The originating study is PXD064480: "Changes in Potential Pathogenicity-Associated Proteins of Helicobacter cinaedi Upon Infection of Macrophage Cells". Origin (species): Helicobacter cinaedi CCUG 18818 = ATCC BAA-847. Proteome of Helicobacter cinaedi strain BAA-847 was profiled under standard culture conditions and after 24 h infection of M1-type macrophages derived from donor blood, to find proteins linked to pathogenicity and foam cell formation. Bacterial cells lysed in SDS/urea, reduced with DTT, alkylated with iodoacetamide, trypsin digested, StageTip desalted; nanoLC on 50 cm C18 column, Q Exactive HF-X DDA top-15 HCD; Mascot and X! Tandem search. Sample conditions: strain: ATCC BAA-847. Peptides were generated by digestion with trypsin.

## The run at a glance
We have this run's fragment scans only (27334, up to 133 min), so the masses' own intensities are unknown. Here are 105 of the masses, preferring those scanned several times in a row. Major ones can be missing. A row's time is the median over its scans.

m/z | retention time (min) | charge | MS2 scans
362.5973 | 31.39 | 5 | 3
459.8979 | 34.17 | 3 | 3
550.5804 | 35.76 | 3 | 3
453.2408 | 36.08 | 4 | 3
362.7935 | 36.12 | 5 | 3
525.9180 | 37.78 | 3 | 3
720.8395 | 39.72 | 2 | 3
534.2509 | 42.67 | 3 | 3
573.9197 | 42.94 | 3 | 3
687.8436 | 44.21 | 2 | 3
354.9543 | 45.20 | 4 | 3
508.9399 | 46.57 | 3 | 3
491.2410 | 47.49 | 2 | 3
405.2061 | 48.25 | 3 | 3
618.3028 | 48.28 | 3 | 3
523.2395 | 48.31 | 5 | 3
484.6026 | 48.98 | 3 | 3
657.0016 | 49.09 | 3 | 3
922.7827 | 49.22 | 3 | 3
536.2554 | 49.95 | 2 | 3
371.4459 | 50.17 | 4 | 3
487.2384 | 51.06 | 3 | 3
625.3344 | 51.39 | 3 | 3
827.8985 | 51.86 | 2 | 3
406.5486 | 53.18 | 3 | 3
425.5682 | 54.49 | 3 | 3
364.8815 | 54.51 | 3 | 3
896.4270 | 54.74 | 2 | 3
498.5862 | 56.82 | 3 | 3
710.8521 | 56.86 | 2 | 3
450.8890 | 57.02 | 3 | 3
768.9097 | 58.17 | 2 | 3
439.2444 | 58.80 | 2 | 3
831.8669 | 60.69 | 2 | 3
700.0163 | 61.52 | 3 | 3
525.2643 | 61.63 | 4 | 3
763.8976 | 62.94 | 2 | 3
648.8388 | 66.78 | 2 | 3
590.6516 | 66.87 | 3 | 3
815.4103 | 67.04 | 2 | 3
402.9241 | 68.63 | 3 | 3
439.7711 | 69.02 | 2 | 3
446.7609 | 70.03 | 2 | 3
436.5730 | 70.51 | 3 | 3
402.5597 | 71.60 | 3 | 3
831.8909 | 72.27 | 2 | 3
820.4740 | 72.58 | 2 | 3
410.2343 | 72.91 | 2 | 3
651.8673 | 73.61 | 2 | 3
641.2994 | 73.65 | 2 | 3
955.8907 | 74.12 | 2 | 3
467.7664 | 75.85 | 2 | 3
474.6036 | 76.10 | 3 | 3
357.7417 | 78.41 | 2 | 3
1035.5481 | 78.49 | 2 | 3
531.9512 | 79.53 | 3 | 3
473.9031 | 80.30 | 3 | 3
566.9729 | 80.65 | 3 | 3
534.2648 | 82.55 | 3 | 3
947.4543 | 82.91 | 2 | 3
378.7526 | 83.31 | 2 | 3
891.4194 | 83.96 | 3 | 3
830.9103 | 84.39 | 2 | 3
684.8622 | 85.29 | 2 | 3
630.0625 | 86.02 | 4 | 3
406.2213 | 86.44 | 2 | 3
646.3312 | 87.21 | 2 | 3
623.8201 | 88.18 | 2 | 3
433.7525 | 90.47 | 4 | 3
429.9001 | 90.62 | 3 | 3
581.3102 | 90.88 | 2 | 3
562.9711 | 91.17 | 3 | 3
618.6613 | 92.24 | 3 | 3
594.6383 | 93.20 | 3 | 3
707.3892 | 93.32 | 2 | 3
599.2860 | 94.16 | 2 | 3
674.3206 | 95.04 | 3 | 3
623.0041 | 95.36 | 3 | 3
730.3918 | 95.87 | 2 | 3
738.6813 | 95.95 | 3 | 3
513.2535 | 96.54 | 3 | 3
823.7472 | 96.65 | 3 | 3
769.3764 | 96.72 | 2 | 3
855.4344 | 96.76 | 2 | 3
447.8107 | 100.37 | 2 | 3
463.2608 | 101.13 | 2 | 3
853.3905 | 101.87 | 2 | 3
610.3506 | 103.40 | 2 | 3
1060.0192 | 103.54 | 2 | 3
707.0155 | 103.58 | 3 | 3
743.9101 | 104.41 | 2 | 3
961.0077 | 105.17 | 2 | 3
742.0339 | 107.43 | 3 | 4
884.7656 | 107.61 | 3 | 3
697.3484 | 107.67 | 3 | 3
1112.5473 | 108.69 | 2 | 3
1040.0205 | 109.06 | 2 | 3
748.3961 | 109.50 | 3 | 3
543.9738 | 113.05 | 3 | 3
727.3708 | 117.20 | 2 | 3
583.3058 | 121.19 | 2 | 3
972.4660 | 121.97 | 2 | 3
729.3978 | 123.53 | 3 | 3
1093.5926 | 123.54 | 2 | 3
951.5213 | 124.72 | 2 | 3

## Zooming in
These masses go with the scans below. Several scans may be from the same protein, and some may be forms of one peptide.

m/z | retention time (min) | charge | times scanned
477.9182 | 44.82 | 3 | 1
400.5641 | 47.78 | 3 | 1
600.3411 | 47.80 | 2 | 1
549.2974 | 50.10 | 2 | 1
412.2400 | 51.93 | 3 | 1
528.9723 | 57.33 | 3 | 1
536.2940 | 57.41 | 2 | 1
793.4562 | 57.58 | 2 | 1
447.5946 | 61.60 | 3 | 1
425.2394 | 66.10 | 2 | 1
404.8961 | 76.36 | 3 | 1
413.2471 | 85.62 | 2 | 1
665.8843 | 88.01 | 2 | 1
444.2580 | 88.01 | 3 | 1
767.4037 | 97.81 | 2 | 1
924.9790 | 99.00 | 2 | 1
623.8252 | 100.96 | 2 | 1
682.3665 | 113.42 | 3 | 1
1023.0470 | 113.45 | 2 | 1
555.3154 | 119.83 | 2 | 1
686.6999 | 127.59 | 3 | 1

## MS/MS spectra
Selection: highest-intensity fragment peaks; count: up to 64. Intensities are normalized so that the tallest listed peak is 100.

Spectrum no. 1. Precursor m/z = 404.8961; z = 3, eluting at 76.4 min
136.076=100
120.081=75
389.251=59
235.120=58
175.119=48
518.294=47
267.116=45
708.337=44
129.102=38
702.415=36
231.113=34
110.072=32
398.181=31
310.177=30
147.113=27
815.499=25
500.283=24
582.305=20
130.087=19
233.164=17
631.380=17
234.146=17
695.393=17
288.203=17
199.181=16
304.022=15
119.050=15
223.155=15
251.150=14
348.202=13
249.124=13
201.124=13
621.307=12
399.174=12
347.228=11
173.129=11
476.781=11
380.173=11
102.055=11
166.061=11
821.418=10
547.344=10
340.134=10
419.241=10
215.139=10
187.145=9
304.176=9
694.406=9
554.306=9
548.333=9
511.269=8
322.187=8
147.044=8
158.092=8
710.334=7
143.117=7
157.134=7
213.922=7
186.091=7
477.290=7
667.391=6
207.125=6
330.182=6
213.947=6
First choice: YPHIALETLR
Match probability: 99%
Peak assignments: 136.076 Y immonium, 389.251 y3, 235.120 internal PH, 175.119 y1, 518.294 y4, 702.415 y6, 110.072 H immonium, 398.181 b3, 815.499 y7, 500.283 y4-H2O, 582.305 b5, 631.380 y5, 695.393 b6, 288.203 y2, 223.155 internal HI-CO, 251.150 internal HI, 348.202 b6++, 476.781 y8++, 380.173 b3-H2O, 102.055 E immonium, 419.241 internal PHIA, 215.139 internal TL, 187.145 internal TL-CO, 554.306 a5, 511.269 b4, 322.187 internal HIA, 158.092 y1-NH3, 667.391 a6, 207.125 internal PH-CO

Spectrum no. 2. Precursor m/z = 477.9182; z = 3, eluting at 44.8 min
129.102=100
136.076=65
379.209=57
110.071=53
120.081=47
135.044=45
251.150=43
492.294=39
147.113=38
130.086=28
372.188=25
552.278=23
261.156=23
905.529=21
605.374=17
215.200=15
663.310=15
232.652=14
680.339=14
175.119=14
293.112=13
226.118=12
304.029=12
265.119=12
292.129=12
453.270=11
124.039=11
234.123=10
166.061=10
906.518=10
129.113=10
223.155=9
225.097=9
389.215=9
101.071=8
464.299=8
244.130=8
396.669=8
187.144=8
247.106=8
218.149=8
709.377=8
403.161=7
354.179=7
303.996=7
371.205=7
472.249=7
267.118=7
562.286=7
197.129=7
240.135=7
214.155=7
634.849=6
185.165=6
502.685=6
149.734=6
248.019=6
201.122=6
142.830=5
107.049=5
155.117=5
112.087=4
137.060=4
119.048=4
First choice: LHQILM(+15.99)QYQNK
Match probability: 99%
Peak assignments: 129.102 y1-H2O, 136.076 Y immonium, 379.209 b3, 110.071 H immonium, 251.150 b2, 492.294 b4, 147.113 y1, 130.086 y1-NH3, 372.188 y3-NH3, 552.278 y4, 261.156 y2, 605.374 b5, 663.310 y5-NH3, 680.339 y5, 292.129 internal QY, 223.155 a2, 389.215 y3, 101.071 Q immonium, 464.299 a4, 244.130 y2-NH3, 371.205 y3-H2O

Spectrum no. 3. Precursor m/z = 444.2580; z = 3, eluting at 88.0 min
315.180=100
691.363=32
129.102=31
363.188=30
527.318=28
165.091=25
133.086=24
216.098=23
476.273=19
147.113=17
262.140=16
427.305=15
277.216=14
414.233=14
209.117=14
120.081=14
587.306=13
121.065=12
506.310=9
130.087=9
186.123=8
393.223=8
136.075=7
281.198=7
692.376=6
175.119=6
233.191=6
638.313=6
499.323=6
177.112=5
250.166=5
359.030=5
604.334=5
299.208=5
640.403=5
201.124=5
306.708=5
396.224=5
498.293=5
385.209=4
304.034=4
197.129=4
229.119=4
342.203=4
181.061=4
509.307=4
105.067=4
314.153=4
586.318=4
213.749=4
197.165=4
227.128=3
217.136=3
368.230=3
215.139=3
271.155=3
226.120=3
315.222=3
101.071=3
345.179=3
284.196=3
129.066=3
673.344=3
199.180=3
First choice: GKLDLLSQITDK
Match probability: 99%
Peak assignments: 691.363 y6, 129.102 y1-H2O, 363.188 y3, 527.318 b5, 476.273 y4, 147.113 y1, 262.140 y2, 414.233 b4, 587.306 y5-NH3, 130.087 y1-NH3, 186.123 b2, 281.198 b3-H2O, 499.323 a5, 604.334 y5, 299.208 b3, 640.403 b6, 396.224 b4-H2O, 342.203 internal LDL, 509.307 b5-H2O, 586.318 y5-H2O, 101.071 Q immonium, 345.179 y3-H2O, 673.344 y6-H2O

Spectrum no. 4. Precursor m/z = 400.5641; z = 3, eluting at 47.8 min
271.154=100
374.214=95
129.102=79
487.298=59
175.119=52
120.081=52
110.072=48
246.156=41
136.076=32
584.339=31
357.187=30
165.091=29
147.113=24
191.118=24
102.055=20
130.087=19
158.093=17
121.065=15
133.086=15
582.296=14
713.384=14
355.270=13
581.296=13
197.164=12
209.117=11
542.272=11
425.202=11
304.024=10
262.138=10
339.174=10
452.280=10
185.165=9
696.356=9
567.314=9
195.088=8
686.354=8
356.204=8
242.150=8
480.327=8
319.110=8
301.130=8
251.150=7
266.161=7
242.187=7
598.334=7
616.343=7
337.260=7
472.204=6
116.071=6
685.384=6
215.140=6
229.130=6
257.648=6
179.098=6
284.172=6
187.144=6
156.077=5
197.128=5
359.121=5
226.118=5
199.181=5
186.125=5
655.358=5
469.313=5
First choice: KLLNDELQAR
Match probability: 99%
Peak assignments: 374.214 y3, 487.298 y4, 175.119 y1, 246.156 y2, 584.339 b5, 357.187 y3-NH3, 102.055 E immonium, 158.093 y1-NH3, 713.384 b6, 355.270 b3, 696.356 b6-NH3, 567.314 b5-NH3, 356.204 y3-H2O, 242.187 b2, 598.334 y5-H2O, 616.343 y5, 337.260 b3-H2O, 472.204 internal LNDE, 685.384 a6, 229.130 y2-NH3, 179.098 y3-NH3++, 359.121 internal NDE, 469.313 b4

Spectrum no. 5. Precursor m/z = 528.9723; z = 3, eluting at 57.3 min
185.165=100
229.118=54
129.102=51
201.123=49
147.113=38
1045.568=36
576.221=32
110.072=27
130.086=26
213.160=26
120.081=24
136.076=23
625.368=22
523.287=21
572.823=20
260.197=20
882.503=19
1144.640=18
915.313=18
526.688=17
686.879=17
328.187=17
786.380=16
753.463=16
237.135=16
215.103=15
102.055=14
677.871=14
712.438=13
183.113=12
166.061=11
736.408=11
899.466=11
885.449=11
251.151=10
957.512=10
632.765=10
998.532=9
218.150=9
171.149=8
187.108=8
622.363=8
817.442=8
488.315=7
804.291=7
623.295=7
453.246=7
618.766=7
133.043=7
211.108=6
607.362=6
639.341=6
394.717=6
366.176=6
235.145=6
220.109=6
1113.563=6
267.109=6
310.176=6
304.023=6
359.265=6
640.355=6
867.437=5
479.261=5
First choice: LVEVVYEKHEVLK
Match probability: 99%
Peak assignments: 185.165 a2, 229.118 internal VE, 129.102 y1-H2O, 201.123 internal VE-CO, 147.113 y1, 1045.568 y8, 110.072 H immonium, 130.086 y1-NH3, 213.160 b2, 136.076 Y immonium, 625.368 y5, 523.287 y8++, 572.823 y9++, 260.197 y2, 882.503 y7, 1144.640 y9, 686.879 y11++, 328.187 internal VEV, 753.463 y6, 102.055 E immonium, 677.871 y11-H2O++, 736.408 y12++, 622.363 y10++, 211.108 internal VE-H2O, 607.362 y5-H2O, 366.176 internal HEV, 267.109 internal HE, 310.176 internal VEV-H2O, 359.265 y3, 479.261 internal HEVL

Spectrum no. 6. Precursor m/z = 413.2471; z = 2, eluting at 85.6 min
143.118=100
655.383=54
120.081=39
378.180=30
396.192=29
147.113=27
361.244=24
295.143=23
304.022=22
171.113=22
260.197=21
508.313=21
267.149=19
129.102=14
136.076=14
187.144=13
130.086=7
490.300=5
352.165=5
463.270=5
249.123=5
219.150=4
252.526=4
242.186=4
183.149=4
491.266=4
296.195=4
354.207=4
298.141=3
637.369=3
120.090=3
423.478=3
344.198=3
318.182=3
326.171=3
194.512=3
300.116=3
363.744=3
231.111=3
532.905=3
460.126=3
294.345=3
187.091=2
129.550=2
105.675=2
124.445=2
First choice: AVFFTIK
Match probability: 99%
Peak assignments: 143.118 a2, 655.383 y5, 120.081 F immonium, 378.180 internal FFT-H2O, 396.192 internal FFT, 147.113 y1, 361.244 y3, 295.143 internal FF, 171.113 b2, 260.197 y2, 508.313 y4, 267.149 internal FF-CO, 129.102 y1-H2O, 130.086 y1-NH3, 490.300 y4-H2O, 249.123 internal FT, 242.186 y2-H2O, 637.369 y5-H2O, 318.182 b3

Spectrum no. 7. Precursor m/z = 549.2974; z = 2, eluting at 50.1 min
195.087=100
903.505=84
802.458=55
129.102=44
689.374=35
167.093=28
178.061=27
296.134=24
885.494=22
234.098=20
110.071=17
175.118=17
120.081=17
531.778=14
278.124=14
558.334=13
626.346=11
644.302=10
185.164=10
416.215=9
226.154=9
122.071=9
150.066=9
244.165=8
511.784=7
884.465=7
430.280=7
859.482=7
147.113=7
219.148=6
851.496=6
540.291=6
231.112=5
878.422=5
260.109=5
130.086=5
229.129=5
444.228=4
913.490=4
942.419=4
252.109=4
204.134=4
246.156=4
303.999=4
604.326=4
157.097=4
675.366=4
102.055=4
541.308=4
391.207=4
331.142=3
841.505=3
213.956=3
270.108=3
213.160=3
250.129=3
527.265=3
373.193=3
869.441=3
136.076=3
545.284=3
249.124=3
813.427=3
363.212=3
First choice: GHTLMQAIAR
Match probability: 99%
Peak assignments: 195.087 b2, 903.505 y8, 802.458 y7, 689.374 y6, 167.093 a2, 296.134 b3, 885.494 y8-H2O, 110.071 H immonium, 175.118 y1, 278.124 b3-H2O, 558.334 y5, 511.784 y9-H2O++, 430.280 y4, 540.291 p-H2O++, 229.129 y2-NH3, 444.228 internal LMQA, 246.156 y2, 541.308 y5-NH3, 391.207 b4-H2O, 331.142 internal MQA

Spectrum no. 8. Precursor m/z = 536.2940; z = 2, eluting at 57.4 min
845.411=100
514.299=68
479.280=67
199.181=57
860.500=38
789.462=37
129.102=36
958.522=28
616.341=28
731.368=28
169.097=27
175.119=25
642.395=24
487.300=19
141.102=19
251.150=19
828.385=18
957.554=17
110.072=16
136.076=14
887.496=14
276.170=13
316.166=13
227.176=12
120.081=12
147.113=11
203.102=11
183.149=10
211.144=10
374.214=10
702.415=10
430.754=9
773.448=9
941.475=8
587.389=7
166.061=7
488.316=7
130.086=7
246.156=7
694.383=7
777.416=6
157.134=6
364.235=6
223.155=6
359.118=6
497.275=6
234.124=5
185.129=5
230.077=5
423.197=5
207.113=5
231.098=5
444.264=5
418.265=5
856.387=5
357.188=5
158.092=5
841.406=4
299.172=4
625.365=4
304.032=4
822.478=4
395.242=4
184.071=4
Compared with scan 4, the neutral mass is about 128.10 Da lighter. Shared peaks include that scan's y1, y2, y3, y4 and y5. Moved by the same mass: that scan's b3 to 227.176 (b2 here).
First choice: LLNDELQAR
Match probability: 99%
Peak assignments: 845.411 y7, 199.181 a2, 616.341 y5, 731.368 y6, 175.119 y1, 487.300 y4, 828.385 y7-NH3, 227.176 b2, 374.214 y3, 941.475 y8-NH3, 246.156 y2, 359.118 internal NDE, 357.188 y3-NH3, 158.092 y1-NH3
Probably co-isolated: IANADVVITR [z=2] - 185.129 b2, 299.172 b3, 488.316 y4, 587.389 y5, 702.415 y6, 773.448 y7, 887.496 y8

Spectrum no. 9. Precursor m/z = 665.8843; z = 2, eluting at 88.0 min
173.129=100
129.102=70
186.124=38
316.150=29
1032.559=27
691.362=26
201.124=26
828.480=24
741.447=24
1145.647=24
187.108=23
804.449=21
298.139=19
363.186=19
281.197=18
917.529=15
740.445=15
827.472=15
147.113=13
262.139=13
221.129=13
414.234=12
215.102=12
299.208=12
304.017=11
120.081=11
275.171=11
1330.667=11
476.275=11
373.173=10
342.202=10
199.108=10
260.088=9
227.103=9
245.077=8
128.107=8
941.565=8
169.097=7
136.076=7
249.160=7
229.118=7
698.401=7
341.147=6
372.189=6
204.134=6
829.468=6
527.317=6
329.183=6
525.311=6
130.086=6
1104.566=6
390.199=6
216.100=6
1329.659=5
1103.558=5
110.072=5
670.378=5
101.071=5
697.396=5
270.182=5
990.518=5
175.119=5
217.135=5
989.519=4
Same neutral mass as scan 3, at another charge and at about the same time. The peaks in common include scan 3's b3, b4, b5, y1, y2, y3, y4 and y6.
First choice: GKLDLLSQITDK
Match probability: 99%
Peak assignments: 129.102 y1-H2O, 186.124 b2, 1032.559 y9, 691.362 y6, 1145.647 y10, 804.449 y7, 363.186 y3, 281.197 b3-H2O, 917.529 y8, 147.113 y1, 262.139 y2, 414.234 b4, 299.208 b3, 476.275 y4, 342.202 internal LDL, 169.097 b2-NH3, 527.317 b5, 329.183 internal LSQ, 130.086 y1-NH3, 101.071 Q immonium
Probably co-isolated: SIDVTFPENYQATHLAGK [z=3] - 201.124 b2, 204.134 y2, 275.171 y3, 316.150 b3, 525.311 y5, 697.396 y7

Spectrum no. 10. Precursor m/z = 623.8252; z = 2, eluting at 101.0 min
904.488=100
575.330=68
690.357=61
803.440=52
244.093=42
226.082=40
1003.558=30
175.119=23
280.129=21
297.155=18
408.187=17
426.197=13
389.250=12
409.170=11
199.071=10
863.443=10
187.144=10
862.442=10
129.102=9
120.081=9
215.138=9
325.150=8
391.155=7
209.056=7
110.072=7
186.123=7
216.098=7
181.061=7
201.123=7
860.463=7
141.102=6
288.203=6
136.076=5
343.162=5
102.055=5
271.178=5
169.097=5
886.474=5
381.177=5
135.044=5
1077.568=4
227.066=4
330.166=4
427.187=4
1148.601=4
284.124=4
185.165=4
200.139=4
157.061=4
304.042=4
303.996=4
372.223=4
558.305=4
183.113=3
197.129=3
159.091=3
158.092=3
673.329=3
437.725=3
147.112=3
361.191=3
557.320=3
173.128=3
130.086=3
First choice: ENVTLDWTLR
Match probability: 99%
Peak assignments: 904.488 y7, 575.330 y4, 690.357 y5, 803.440 y6, 244.093 b2, 226.082 b2-H2O, 1003.558 y8, 175.119 y1, 426.197 b4-H2O, 389.250 y3, 187.144 internal TL-CO, 215.138 internal TL, 325.150 b3-H2O, 216.098 a2, 201.123 internal VT, 288.203 y2, 343.162 b3, 102.055 a1, 271.178 y2-NH3, 886.474 y7-H2O, 227.066 b2-NH3, 330.166 internal TLD, 427.187 b4-NH3, 372.223 y3-NH3, 558.305 y4-NH3, 183.113 internal VT-H2O, 197.129 internal TL-H2O, 159.091 W immonium, 158.092 y1-NH3, 673.329 y5-NH3, 557.320 y4-H2O, 173.128 internal VT-CO

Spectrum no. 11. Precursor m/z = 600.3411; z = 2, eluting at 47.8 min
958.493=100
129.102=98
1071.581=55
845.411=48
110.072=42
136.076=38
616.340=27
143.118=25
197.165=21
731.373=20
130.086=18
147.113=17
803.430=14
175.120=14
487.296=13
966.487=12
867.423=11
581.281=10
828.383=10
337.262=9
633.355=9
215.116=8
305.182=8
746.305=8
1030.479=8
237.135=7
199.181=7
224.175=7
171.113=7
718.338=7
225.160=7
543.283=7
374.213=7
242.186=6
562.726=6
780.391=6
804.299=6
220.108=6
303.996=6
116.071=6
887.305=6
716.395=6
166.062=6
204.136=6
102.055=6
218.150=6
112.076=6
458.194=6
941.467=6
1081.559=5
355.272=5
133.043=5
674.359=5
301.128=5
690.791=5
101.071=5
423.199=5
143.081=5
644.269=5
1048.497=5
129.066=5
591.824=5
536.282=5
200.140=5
Same neutral mass as scan 4, in a different charge state and at about the same time. Recurring here: scan 4's b2, b3, y1, y3, y4 and y5.
First choice: KLLNDELQAR
Match probability: 99%
Peak assignments: 958.493 y8, 1071.581 y9, 845.411 y7, 616.340 y5, 731.373 y6, 175.120 y1, 487.296 y4, 828.383 y7-NH3, 337.262 b3-H2O, 224.175 b2-H2O, 225.160 b2-NH3, 374.213 y3, 242.186 b2, 102.055 E immonium, 941.467 y8-NH3, 355.272 b3, 101.071 Q immonium, 591.824 p-NH3++
Probably co-isolated: AVYSM(+15.99)TNLTGK [z=2] - 147.113 y1, 171.113 b2, 204.136 y2, 305.182 y3, 633.355 y6, 780.391 y7, 867.423 y8

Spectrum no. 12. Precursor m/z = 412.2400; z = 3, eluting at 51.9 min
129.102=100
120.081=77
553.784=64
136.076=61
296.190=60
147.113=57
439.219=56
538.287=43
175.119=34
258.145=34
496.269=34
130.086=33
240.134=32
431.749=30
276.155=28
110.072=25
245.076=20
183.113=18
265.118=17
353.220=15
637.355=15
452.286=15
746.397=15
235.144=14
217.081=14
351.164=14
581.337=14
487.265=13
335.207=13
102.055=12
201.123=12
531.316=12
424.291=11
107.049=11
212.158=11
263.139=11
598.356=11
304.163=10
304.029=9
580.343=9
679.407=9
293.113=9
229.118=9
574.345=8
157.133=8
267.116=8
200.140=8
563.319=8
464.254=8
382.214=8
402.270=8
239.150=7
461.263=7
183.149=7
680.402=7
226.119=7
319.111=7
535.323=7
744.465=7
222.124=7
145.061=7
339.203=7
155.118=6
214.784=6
First choice: QKLVEVVYEK
Match probability: 99%
Peak assignments: 129.102 y1-H2O, 120.081 b2-H2O++, 136.076 Y immonium, 147.113 y1, 439.219 y3, 538.287 y4, 258.145 y2-H2O, 130.086 y1-NH3, 240.134 b2-NH3, 276.155 y2, 265.118 internal YE-CO, 353.220 b3-NH3, 637.355 y5, 452.286 b4-NH3, 235.144 internal VY-CO, 102.055 E immonium, 201.123 internal VE-CO, 263.139 internal VY, 598.356 b5, 580.343 b5-H2O, 679.407 b6-H2O, 293.113 internal YE, 229.118 internal VE, 239.150 b2-H2O, 680.402 b6-NH3

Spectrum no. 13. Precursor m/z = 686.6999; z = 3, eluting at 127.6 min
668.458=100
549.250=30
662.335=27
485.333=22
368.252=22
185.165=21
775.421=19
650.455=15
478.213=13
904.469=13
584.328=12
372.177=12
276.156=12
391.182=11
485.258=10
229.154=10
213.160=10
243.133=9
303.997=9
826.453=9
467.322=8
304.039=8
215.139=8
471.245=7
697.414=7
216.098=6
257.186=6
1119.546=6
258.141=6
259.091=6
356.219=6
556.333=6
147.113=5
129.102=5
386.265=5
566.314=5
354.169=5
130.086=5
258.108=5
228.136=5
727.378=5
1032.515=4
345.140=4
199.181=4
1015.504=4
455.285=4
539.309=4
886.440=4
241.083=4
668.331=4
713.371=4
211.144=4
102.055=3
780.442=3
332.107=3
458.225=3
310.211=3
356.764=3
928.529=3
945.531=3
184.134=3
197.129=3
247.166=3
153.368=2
First choice: VIEELIELSQELIASDEK
Match probability: 99%
Peak assignments: 549.250 y5, 662.335 y6, 185.165 a2, 775.421 y7, 478.213 y4, 904.469 y8, 584.328 b5, 372.177 internal IEE, 276.156 y2, 391.182 y3, 485.258 internal IEEL, 213.160 b2, 826.453 b7, 471.245 b4, 697.414 b6, 1119.546 y10, 258.141 y2-H2O, 356.219 internal ELI, 556.333 a5, 147.113 y1, 129.102 y1-H2O, 566.314 b5-H2O, 130.086 y1-NH3, 1032.515 y9, 345.140 internal SQE, 1015.504 y9-NH3, 102.055 E immonium, 332.107 internal SDE, 458.225 internal ELSQ

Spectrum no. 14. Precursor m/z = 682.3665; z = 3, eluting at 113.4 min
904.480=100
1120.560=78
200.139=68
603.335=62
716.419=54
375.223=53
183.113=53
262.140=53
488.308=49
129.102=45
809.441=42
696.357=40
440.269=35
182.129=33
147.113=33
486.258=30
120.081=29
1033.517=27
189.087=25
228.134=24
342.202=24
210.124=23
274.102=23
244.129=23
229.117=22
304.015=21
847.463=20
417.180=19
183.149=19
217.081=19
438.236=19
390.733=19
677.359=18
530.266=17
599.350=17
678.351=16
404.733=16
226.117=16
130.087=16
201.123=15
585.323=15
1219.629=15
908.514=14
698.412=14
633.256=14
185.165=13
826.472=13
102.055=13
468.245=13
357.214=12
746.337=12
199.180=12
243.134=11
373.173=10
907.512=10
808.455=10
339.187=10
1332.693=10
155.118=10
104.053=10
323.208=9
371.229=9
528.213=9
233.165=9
First choice: QVIDKELVSEGMIDILDK
Match probability: 99%
Peak assignments: 904.480 y8, 1120.560 y10, 200.139 a2, 603.335 y5, 716.419 y6, 375.223 y3, 262.140 y2, 488.308 y4, 129.102 y1-H2O, 809.441 b7-NH3, 696.357 b6-NH3, 147.113 y1, 486.258 internal IDKE, 1033.517 y9, 189.087 internal SE-CO, 228.134 b2, 342.202 internal ELV, 210.124 b2-H2O, 274.102 internal SEG, 244.129 y2-H2O, 229.117 internal ID, 847.463 y7, 417.180 internal GMID, 217.081 internal SE, 438.236 b4-H2O, 404.733 b7-H2O++, 130.087 y1-NH3, 201.123 internal ID-CO, 585.323 y5-H2O, 1219.629 y11, 908.514 b8-NH3, 698.412 y6-H2O, 826.472 b7, 102.055 E immonium, 357.214 y3-H2O, 243.134 internal EL, 373.173 internal DKE, 907.512 b8-H2O, 808.455 b7-H2O, 1332.693 y12, 104.053 M immonium, 323.208 b3-H2O, 371.229 internal KEL

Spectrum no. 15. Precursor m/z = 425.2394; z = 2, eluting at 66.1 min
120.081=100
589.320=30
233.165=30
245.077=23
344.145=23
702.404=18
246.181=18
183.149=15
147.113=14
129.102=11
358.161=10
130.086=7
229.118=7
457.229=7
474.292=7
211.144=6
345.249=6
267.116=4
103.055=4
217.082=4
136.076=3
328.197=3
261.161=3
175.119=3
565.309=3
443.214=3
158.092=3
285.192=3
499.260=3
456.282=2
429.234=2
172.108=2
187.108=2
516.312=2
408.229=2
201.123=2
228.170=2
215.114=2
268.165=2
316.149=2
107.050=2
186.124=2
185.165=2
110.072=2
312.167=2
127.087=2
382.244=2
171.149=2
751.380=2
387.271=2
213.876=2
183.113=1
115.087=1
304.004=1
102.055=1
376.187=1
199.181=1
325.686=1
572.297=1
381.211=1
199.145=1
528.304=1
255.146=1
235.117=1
First choice: FLDEVVK
Match probability: 99%
Peak assignments: 120.081 F immonium, 589.320 y5, 233.165 a2, 245.077 internal DE, 344.145 internal DEV, 702.404 y6, 246.181 y2, 147.113 y1, 129.102 y1-H2O, 358.161 internal LDE, 130.086 y1-NH3, 229.118 internal LD, 457.229 internal LDEV, 474.292 y4, 345.249 y3, 217.082 internal DE-CO, 261.161 b2, 443.214 internal DEVV, 456.282 y4-H2O, 201.123 internal LD-CO, 228.170 y2-H2O, 171.149 internal VV-CO, 102.055 E immonium, 376.187 b3, 572.297 y5-NH3, 199.145 internal VV

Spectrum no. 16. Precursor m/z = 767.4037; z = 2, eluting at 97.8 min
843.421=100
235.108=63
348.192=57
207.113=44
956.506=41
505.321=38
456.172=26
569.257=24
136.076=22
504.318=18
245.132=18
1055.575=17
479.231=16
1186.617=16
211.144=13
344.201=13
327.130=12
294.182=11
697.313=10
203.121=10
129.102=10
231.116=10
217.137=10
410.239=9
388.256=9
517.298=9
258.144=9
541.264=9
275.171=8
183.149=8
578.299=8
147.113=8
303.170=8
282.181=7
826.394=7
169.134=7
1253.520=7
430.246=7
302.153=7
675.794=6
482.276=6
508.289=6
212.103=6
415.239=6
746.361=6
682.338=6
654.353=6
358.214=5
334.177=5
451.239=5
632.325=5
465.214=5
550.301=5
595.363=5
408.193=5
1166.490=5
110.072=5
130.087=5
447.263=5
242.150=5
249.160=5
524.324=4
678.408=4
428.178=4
First choice: AYIMVLPNDEIQK
Match probability: 99%
Peak assignments: 843.421 y7, 235.108 b2, 348.192 b3, 207.113 a2, 956.506 y8, 456.172 internal PNDE, 569.257 internal PNDEI, 136.076 Y immonium, 245.132 internal IM, 1055.575 y9, 479.231 b4, 1186.617 y10, 211.144 internal LP, 344.201 internal IMV, 327.130 internal PND, 697.313 internal PNDEIQ, 203.121 internal MV-CO, 129.102 y1-H2O, 231.116 internal MV, 217.137 internal IM-CO, 388.256 y3, 517.298 y4, 258.144 y2-NH3, 275.171 y2, 183.149 internal LP-CO, 578.299 b5, 147.113 y1, 826.394 y7-NH3, 212.103 internal PN, 451.239 a4, 632.325 y5, 408.193 internal YIM, 130.087 y1-NH3, 242.150 internal IQ

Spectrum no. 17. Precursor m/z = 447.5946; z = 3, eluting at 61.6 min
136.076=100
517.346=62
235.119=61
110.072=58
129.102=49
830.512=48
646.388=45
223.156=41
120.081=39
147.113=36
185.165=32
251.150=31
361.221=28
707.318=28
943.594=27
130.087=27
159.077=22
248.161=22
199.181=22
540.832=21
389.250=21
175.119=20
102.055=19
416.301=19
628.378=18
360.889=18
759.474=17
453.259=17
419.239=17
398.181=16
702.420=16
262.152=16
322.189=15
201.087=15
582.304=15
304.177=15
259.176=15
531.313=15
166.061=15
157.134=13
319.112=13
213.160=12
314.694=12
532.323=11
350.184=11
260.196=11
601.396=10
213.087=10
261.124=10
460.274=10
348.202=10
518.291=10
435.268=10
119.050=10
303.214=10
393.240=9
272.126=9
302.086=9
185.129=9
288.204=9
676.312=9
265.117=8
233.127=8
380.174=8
Against scan 1, the neutral mass is about 128.10 Da heavier. Shared peaks include that scan's b3, b5 and b6++. Moved by the same mass: that scan's y1 to 303.214 (y2 here), y2 to 416.301 (y3 here), y3 to 517.346 (y4 here), y4 to 646.388 (y5 here), y5 to 759.474 (y6 here).
First choice: YPHIALETLRK
Match probability: 99%
Peak assignments: 136.076 Y immonium, 517.346 y4, 235.119 internal PH, 110.072 H immonium, 129.102 y1-H2O, 830.512 y7, 646.388 y5, 223.156 internal HI-CO, 147.113 y1, 251.150 internal HI, 943.594 y8, 130.087 y1-NH3, 540.832 y9++, 102.055 E immonium, 416.301 y3, 628.378 y5-H2O, 360.889 y9+++, 759.474 y6, 419.239 internal PHIA, 398.181 b3, 322.189 internal HIA, 582.304 b5, 259.176 y4++, 157.134 internal IA-CO, 314.694 y5-H2O++, 532.323 internal PHIAL, 261.124 b2, 348.202 b6++, 303.214 y2, 393.240 y10+++, 185.129 internal IA, 233.127 a2, 380.174 b3-H2O

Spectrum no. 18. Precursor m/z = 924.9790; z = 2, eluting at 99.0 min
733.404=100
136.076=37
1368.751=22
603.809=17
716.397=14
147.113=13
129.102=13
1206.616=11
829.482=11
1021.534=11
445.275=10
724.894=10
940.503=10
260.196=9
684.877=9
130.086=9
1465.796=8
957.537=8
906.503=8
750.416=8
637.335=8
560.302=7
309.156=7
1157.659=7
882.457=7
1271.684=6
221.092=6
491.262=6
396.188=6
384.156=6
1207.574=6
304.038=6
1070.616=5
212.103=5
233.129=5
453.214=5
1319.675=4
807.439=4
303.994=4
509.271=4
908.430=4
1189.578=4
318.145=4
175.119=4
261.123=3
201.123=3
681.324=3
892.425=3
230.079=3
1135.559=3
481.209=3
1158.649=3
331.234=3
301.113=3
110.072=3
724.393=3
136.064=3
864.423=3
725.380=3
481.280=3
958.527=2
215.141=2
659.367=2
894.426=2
First choice: YGYPPNSIQLGVDNAIK
Match probability: 99%
Peak assignments: 733.404 y14++, 136.076 Y immonium, 1368.751 y13, 716.397 y7, 147.113 y1, 129.102 y1-H2O, 829.482 y8, 445.275 y4, 724.894 y14-NH3++, 940.503 y9-NH3, 260.196 y2, 684.877 y13++, 130.086 y1-NH3, 1465.796 y14, 957.537 y9, 637.335 internal PPNSIQ, 560.302 y5, 309.156 internal PPN, 1157.659 y11, 1271.684 y12, 221.092 b2, 396.188 internal PPNS, 384.156 b3, 1070.616 y10, 212.103 internal PN, 233.129 internal YP-CO, 453.214 a4, 509.271 internal PPNSI, 318.145 internal GYP, 261.123 internal YP, 201.123 internal SI, 892.425 b8, 230.079 internal DN, 481.209 b4, 331.234 y3, 301.113 internal DNA, 724.393 y14-H2O++, 864.423 a8, 659.367 y6

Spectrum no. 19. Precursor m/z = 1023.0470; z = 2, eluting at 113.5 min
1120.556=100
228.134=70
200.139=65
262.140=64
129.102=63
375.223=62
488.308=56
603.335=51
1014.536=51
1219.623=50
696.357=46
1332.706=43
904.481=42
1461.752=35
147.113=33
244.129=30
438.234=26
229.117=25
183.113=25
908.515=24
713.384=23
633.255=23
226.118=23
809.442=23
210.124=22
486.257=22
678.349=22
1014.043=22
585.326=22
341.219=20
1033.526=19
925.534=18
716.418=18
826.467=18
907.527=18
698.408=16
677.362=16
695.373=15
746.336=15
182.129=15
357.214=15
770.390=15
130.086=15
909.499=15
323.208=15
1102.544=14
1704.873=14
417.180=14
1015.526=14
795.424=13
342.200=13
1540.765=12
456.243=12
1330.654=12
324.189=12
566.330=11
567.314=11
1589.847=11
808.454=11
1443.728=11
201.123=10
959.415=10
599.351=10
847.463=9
The same neutral mass as scan 14, in a different charge state and at about the same time. The peaks in common include scan 14's y5, y6, y7, y8, y9, y10, y11 and y12.
First choice: QVIDKELVSEGMIDILDK
Match probability: 99%
Peak assignments: 1120.556 y10, 228.134 b2, 200.139 a2, 262.140 y2, 129.102 y1-H2O, 375.223 y3, 488.308 y4, 603.335 y5, 1014.536 p-NH3++, 1219.623 y11, 696.357 b6-NH3, 1332.706 y12, 904.481 y8, 1461.752 y13, 147.113 y1, 244.129 y2-H2O, 438.234 b4-H2O, 229.117 internal ID, 908.515 b8-NH3, 713.384 b6, 809.442 b7-NH3, 210.124 b2-H2O, 486.257 internal IDKE, 1014.043 p-H2O++, 585.326 y5-H2O, 341.219 b3, 1033.526 y9, 925.534 b8, 716.418 y6, 826.467 b7, 907.527 b8-H2O, 698.408 y6-H2O, 695.373 b6-H2O, 357.214 y3-H2O, 770.390 b14-H2O++, 130.086 y1-NH3, 323.208 b3-H2O, 1102.544 y10-H2O, 1704.873 y15, 417.180 internal GMID, 795.424 y14++, 342.200 internal ELV, 1540.765 b14-NH3, 456.243 b4, 324.189 b3-NH3, 566.330 b5-H2O, 567.314 b5-NH3, 1589.847 y14, 808.454 b7-H2O, 1443.728 y13-H2O, 201.123 internal ID-CO, 847.463 y7

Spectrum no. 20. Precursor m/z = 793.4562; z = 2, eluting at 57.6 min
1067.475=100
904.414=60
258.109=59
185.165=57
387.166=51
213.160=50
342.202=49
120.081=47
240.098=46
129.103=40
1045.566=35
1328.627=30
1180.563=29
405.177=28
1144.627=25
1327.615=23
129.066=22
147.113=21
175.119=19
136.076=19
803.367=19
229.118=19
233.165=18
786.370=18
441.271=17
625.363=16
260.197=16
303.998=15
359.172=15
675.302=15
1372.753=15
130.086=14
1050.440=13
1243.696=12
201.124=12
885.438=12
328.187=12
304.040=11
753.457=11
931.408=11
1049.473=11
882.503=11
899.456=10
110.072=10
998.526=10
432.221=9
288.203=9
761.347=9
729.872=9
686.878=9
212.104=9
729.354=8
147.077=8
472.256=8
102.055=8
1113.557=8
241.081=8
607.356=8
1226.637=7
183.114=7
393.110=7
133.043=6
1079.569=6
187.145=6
First choice: LVEVVYEKHEVLK isolated at M+1
Match probability: 99%
Peak assignments: 185.165 a2, 213.160 b2, 342.202 b3, 129.103 y1-H2O, 1045.566 y8, 1144.627 y9, 147.113 y1, 136.076 Y immonium, 441.271 b4, 625.363 y5, 260.197 y2, 1372.753 y11, 130.086 y1-NH3, 1243.696 y10, 328.187 internal VEV, 753.457 y6, 882.503 y7, 110.072 H immonium, 686.878 y11++, 472.256 b8-NH3++, 102.055 E immonium, 607.356 y5-H2O, 1226.637 b10

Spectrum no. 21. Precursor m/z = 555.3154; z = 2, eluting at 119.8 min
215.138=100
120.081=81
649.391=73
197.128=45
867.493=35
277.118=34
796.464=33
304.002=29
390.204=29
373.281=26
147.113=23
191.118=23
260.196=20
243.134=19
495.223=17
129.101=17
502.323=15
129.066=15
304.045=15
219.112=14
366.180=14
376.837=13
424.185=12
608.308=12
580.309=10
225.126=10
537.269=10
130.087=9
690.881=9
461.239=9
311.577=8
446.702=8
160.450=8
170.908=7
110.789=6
First choice: EIAFFELLK
Match probability: 99%
Peak assignments: 215.138 a2, 120.081 F immonium, 649.391 y5, 867.493 y7, 277.118 internal FE, 796.464 y6, 390.204 internal FEL, 373.281 y3, 147.113 y1, 191.118 internal AF-CO, 260.196 y2, 243.134 b2, 495.223 internal AFFE, 129.101 y1-H2O, 502.323 y4, 219.112 internal AF, 366.180 internal AFF, 424.185 internal FFE, 608.308 b5, 580.309 a5, 225.126 b2-H2O, 537.269 internal FFEL, 130.087 y1-NH3, 461.239 b4

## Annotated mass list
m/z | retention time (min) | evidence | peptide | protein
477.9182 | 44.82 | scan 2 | LHQILM(+15.99)QYQNK | hsdR
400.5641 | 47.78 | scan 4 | KLLNDELQAR | hsdR
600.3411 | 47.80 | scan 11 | KLLNDELQAR | hsdR
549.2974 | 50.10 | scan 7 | GHTLMQAIAR | hsdR
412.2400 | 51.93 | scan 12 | QKLVEVVYEK | hsdR
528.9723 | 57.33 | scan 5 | LVEVVYEKHEVLK | hsdR
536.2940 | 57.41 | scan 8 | LLNDELQAR | hsdR
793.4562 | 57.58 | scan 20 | LVEVVYEKHEVLK isolated at M+1 | hsdR
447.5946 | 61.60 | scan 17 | YPHIALETLRK | hsdR
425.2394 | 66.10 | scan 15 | FLDEVVK | hsdR
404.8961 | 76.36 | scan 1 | YPHIALETLR | hsdR
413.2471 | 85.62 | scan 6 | AVFFTIK | hsdR
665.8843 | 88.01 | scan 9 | GKLDLLSQITDK | hsdR
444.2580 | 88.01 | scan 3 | GKLDLLSQITDK | hsdR
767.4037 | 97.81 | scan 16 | AYIMVLPNDEIQK | hsdR
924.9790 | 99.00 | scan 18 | YGYPPNSIQLGVDNAIK | hsdR
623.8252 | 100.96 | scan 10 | ENVTLDWTLR | hsdR
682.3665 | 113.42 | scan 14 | QVIDKELVSEGMIDILDK | hsdR
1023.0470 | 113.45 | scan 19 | QVIDKELVSEGMIDILDK | hsdR
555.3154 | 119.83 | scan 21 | EIAFFELLK | hsdR
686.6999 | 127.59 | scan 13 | VIEELIELSQELIASDEK | hsdR

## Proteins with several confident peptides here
- Scans 1, 2, 3, 4, 5, 6, 7, 8, 9, 10, 11, 12, 13, 14, 15, 16, 17, 18, 19, 20 and 21: 17 peptides of Type I restriction enzyme endonuclease subunit (hsdR, A0AAI8QI75). These scans cover residues 652-661, 704-718, 736-747, 758-764, 768-780, 784-792, 816-833, 857-876, 890-900, 907-924, 962-978 and 996-1012 of its 1025 residues.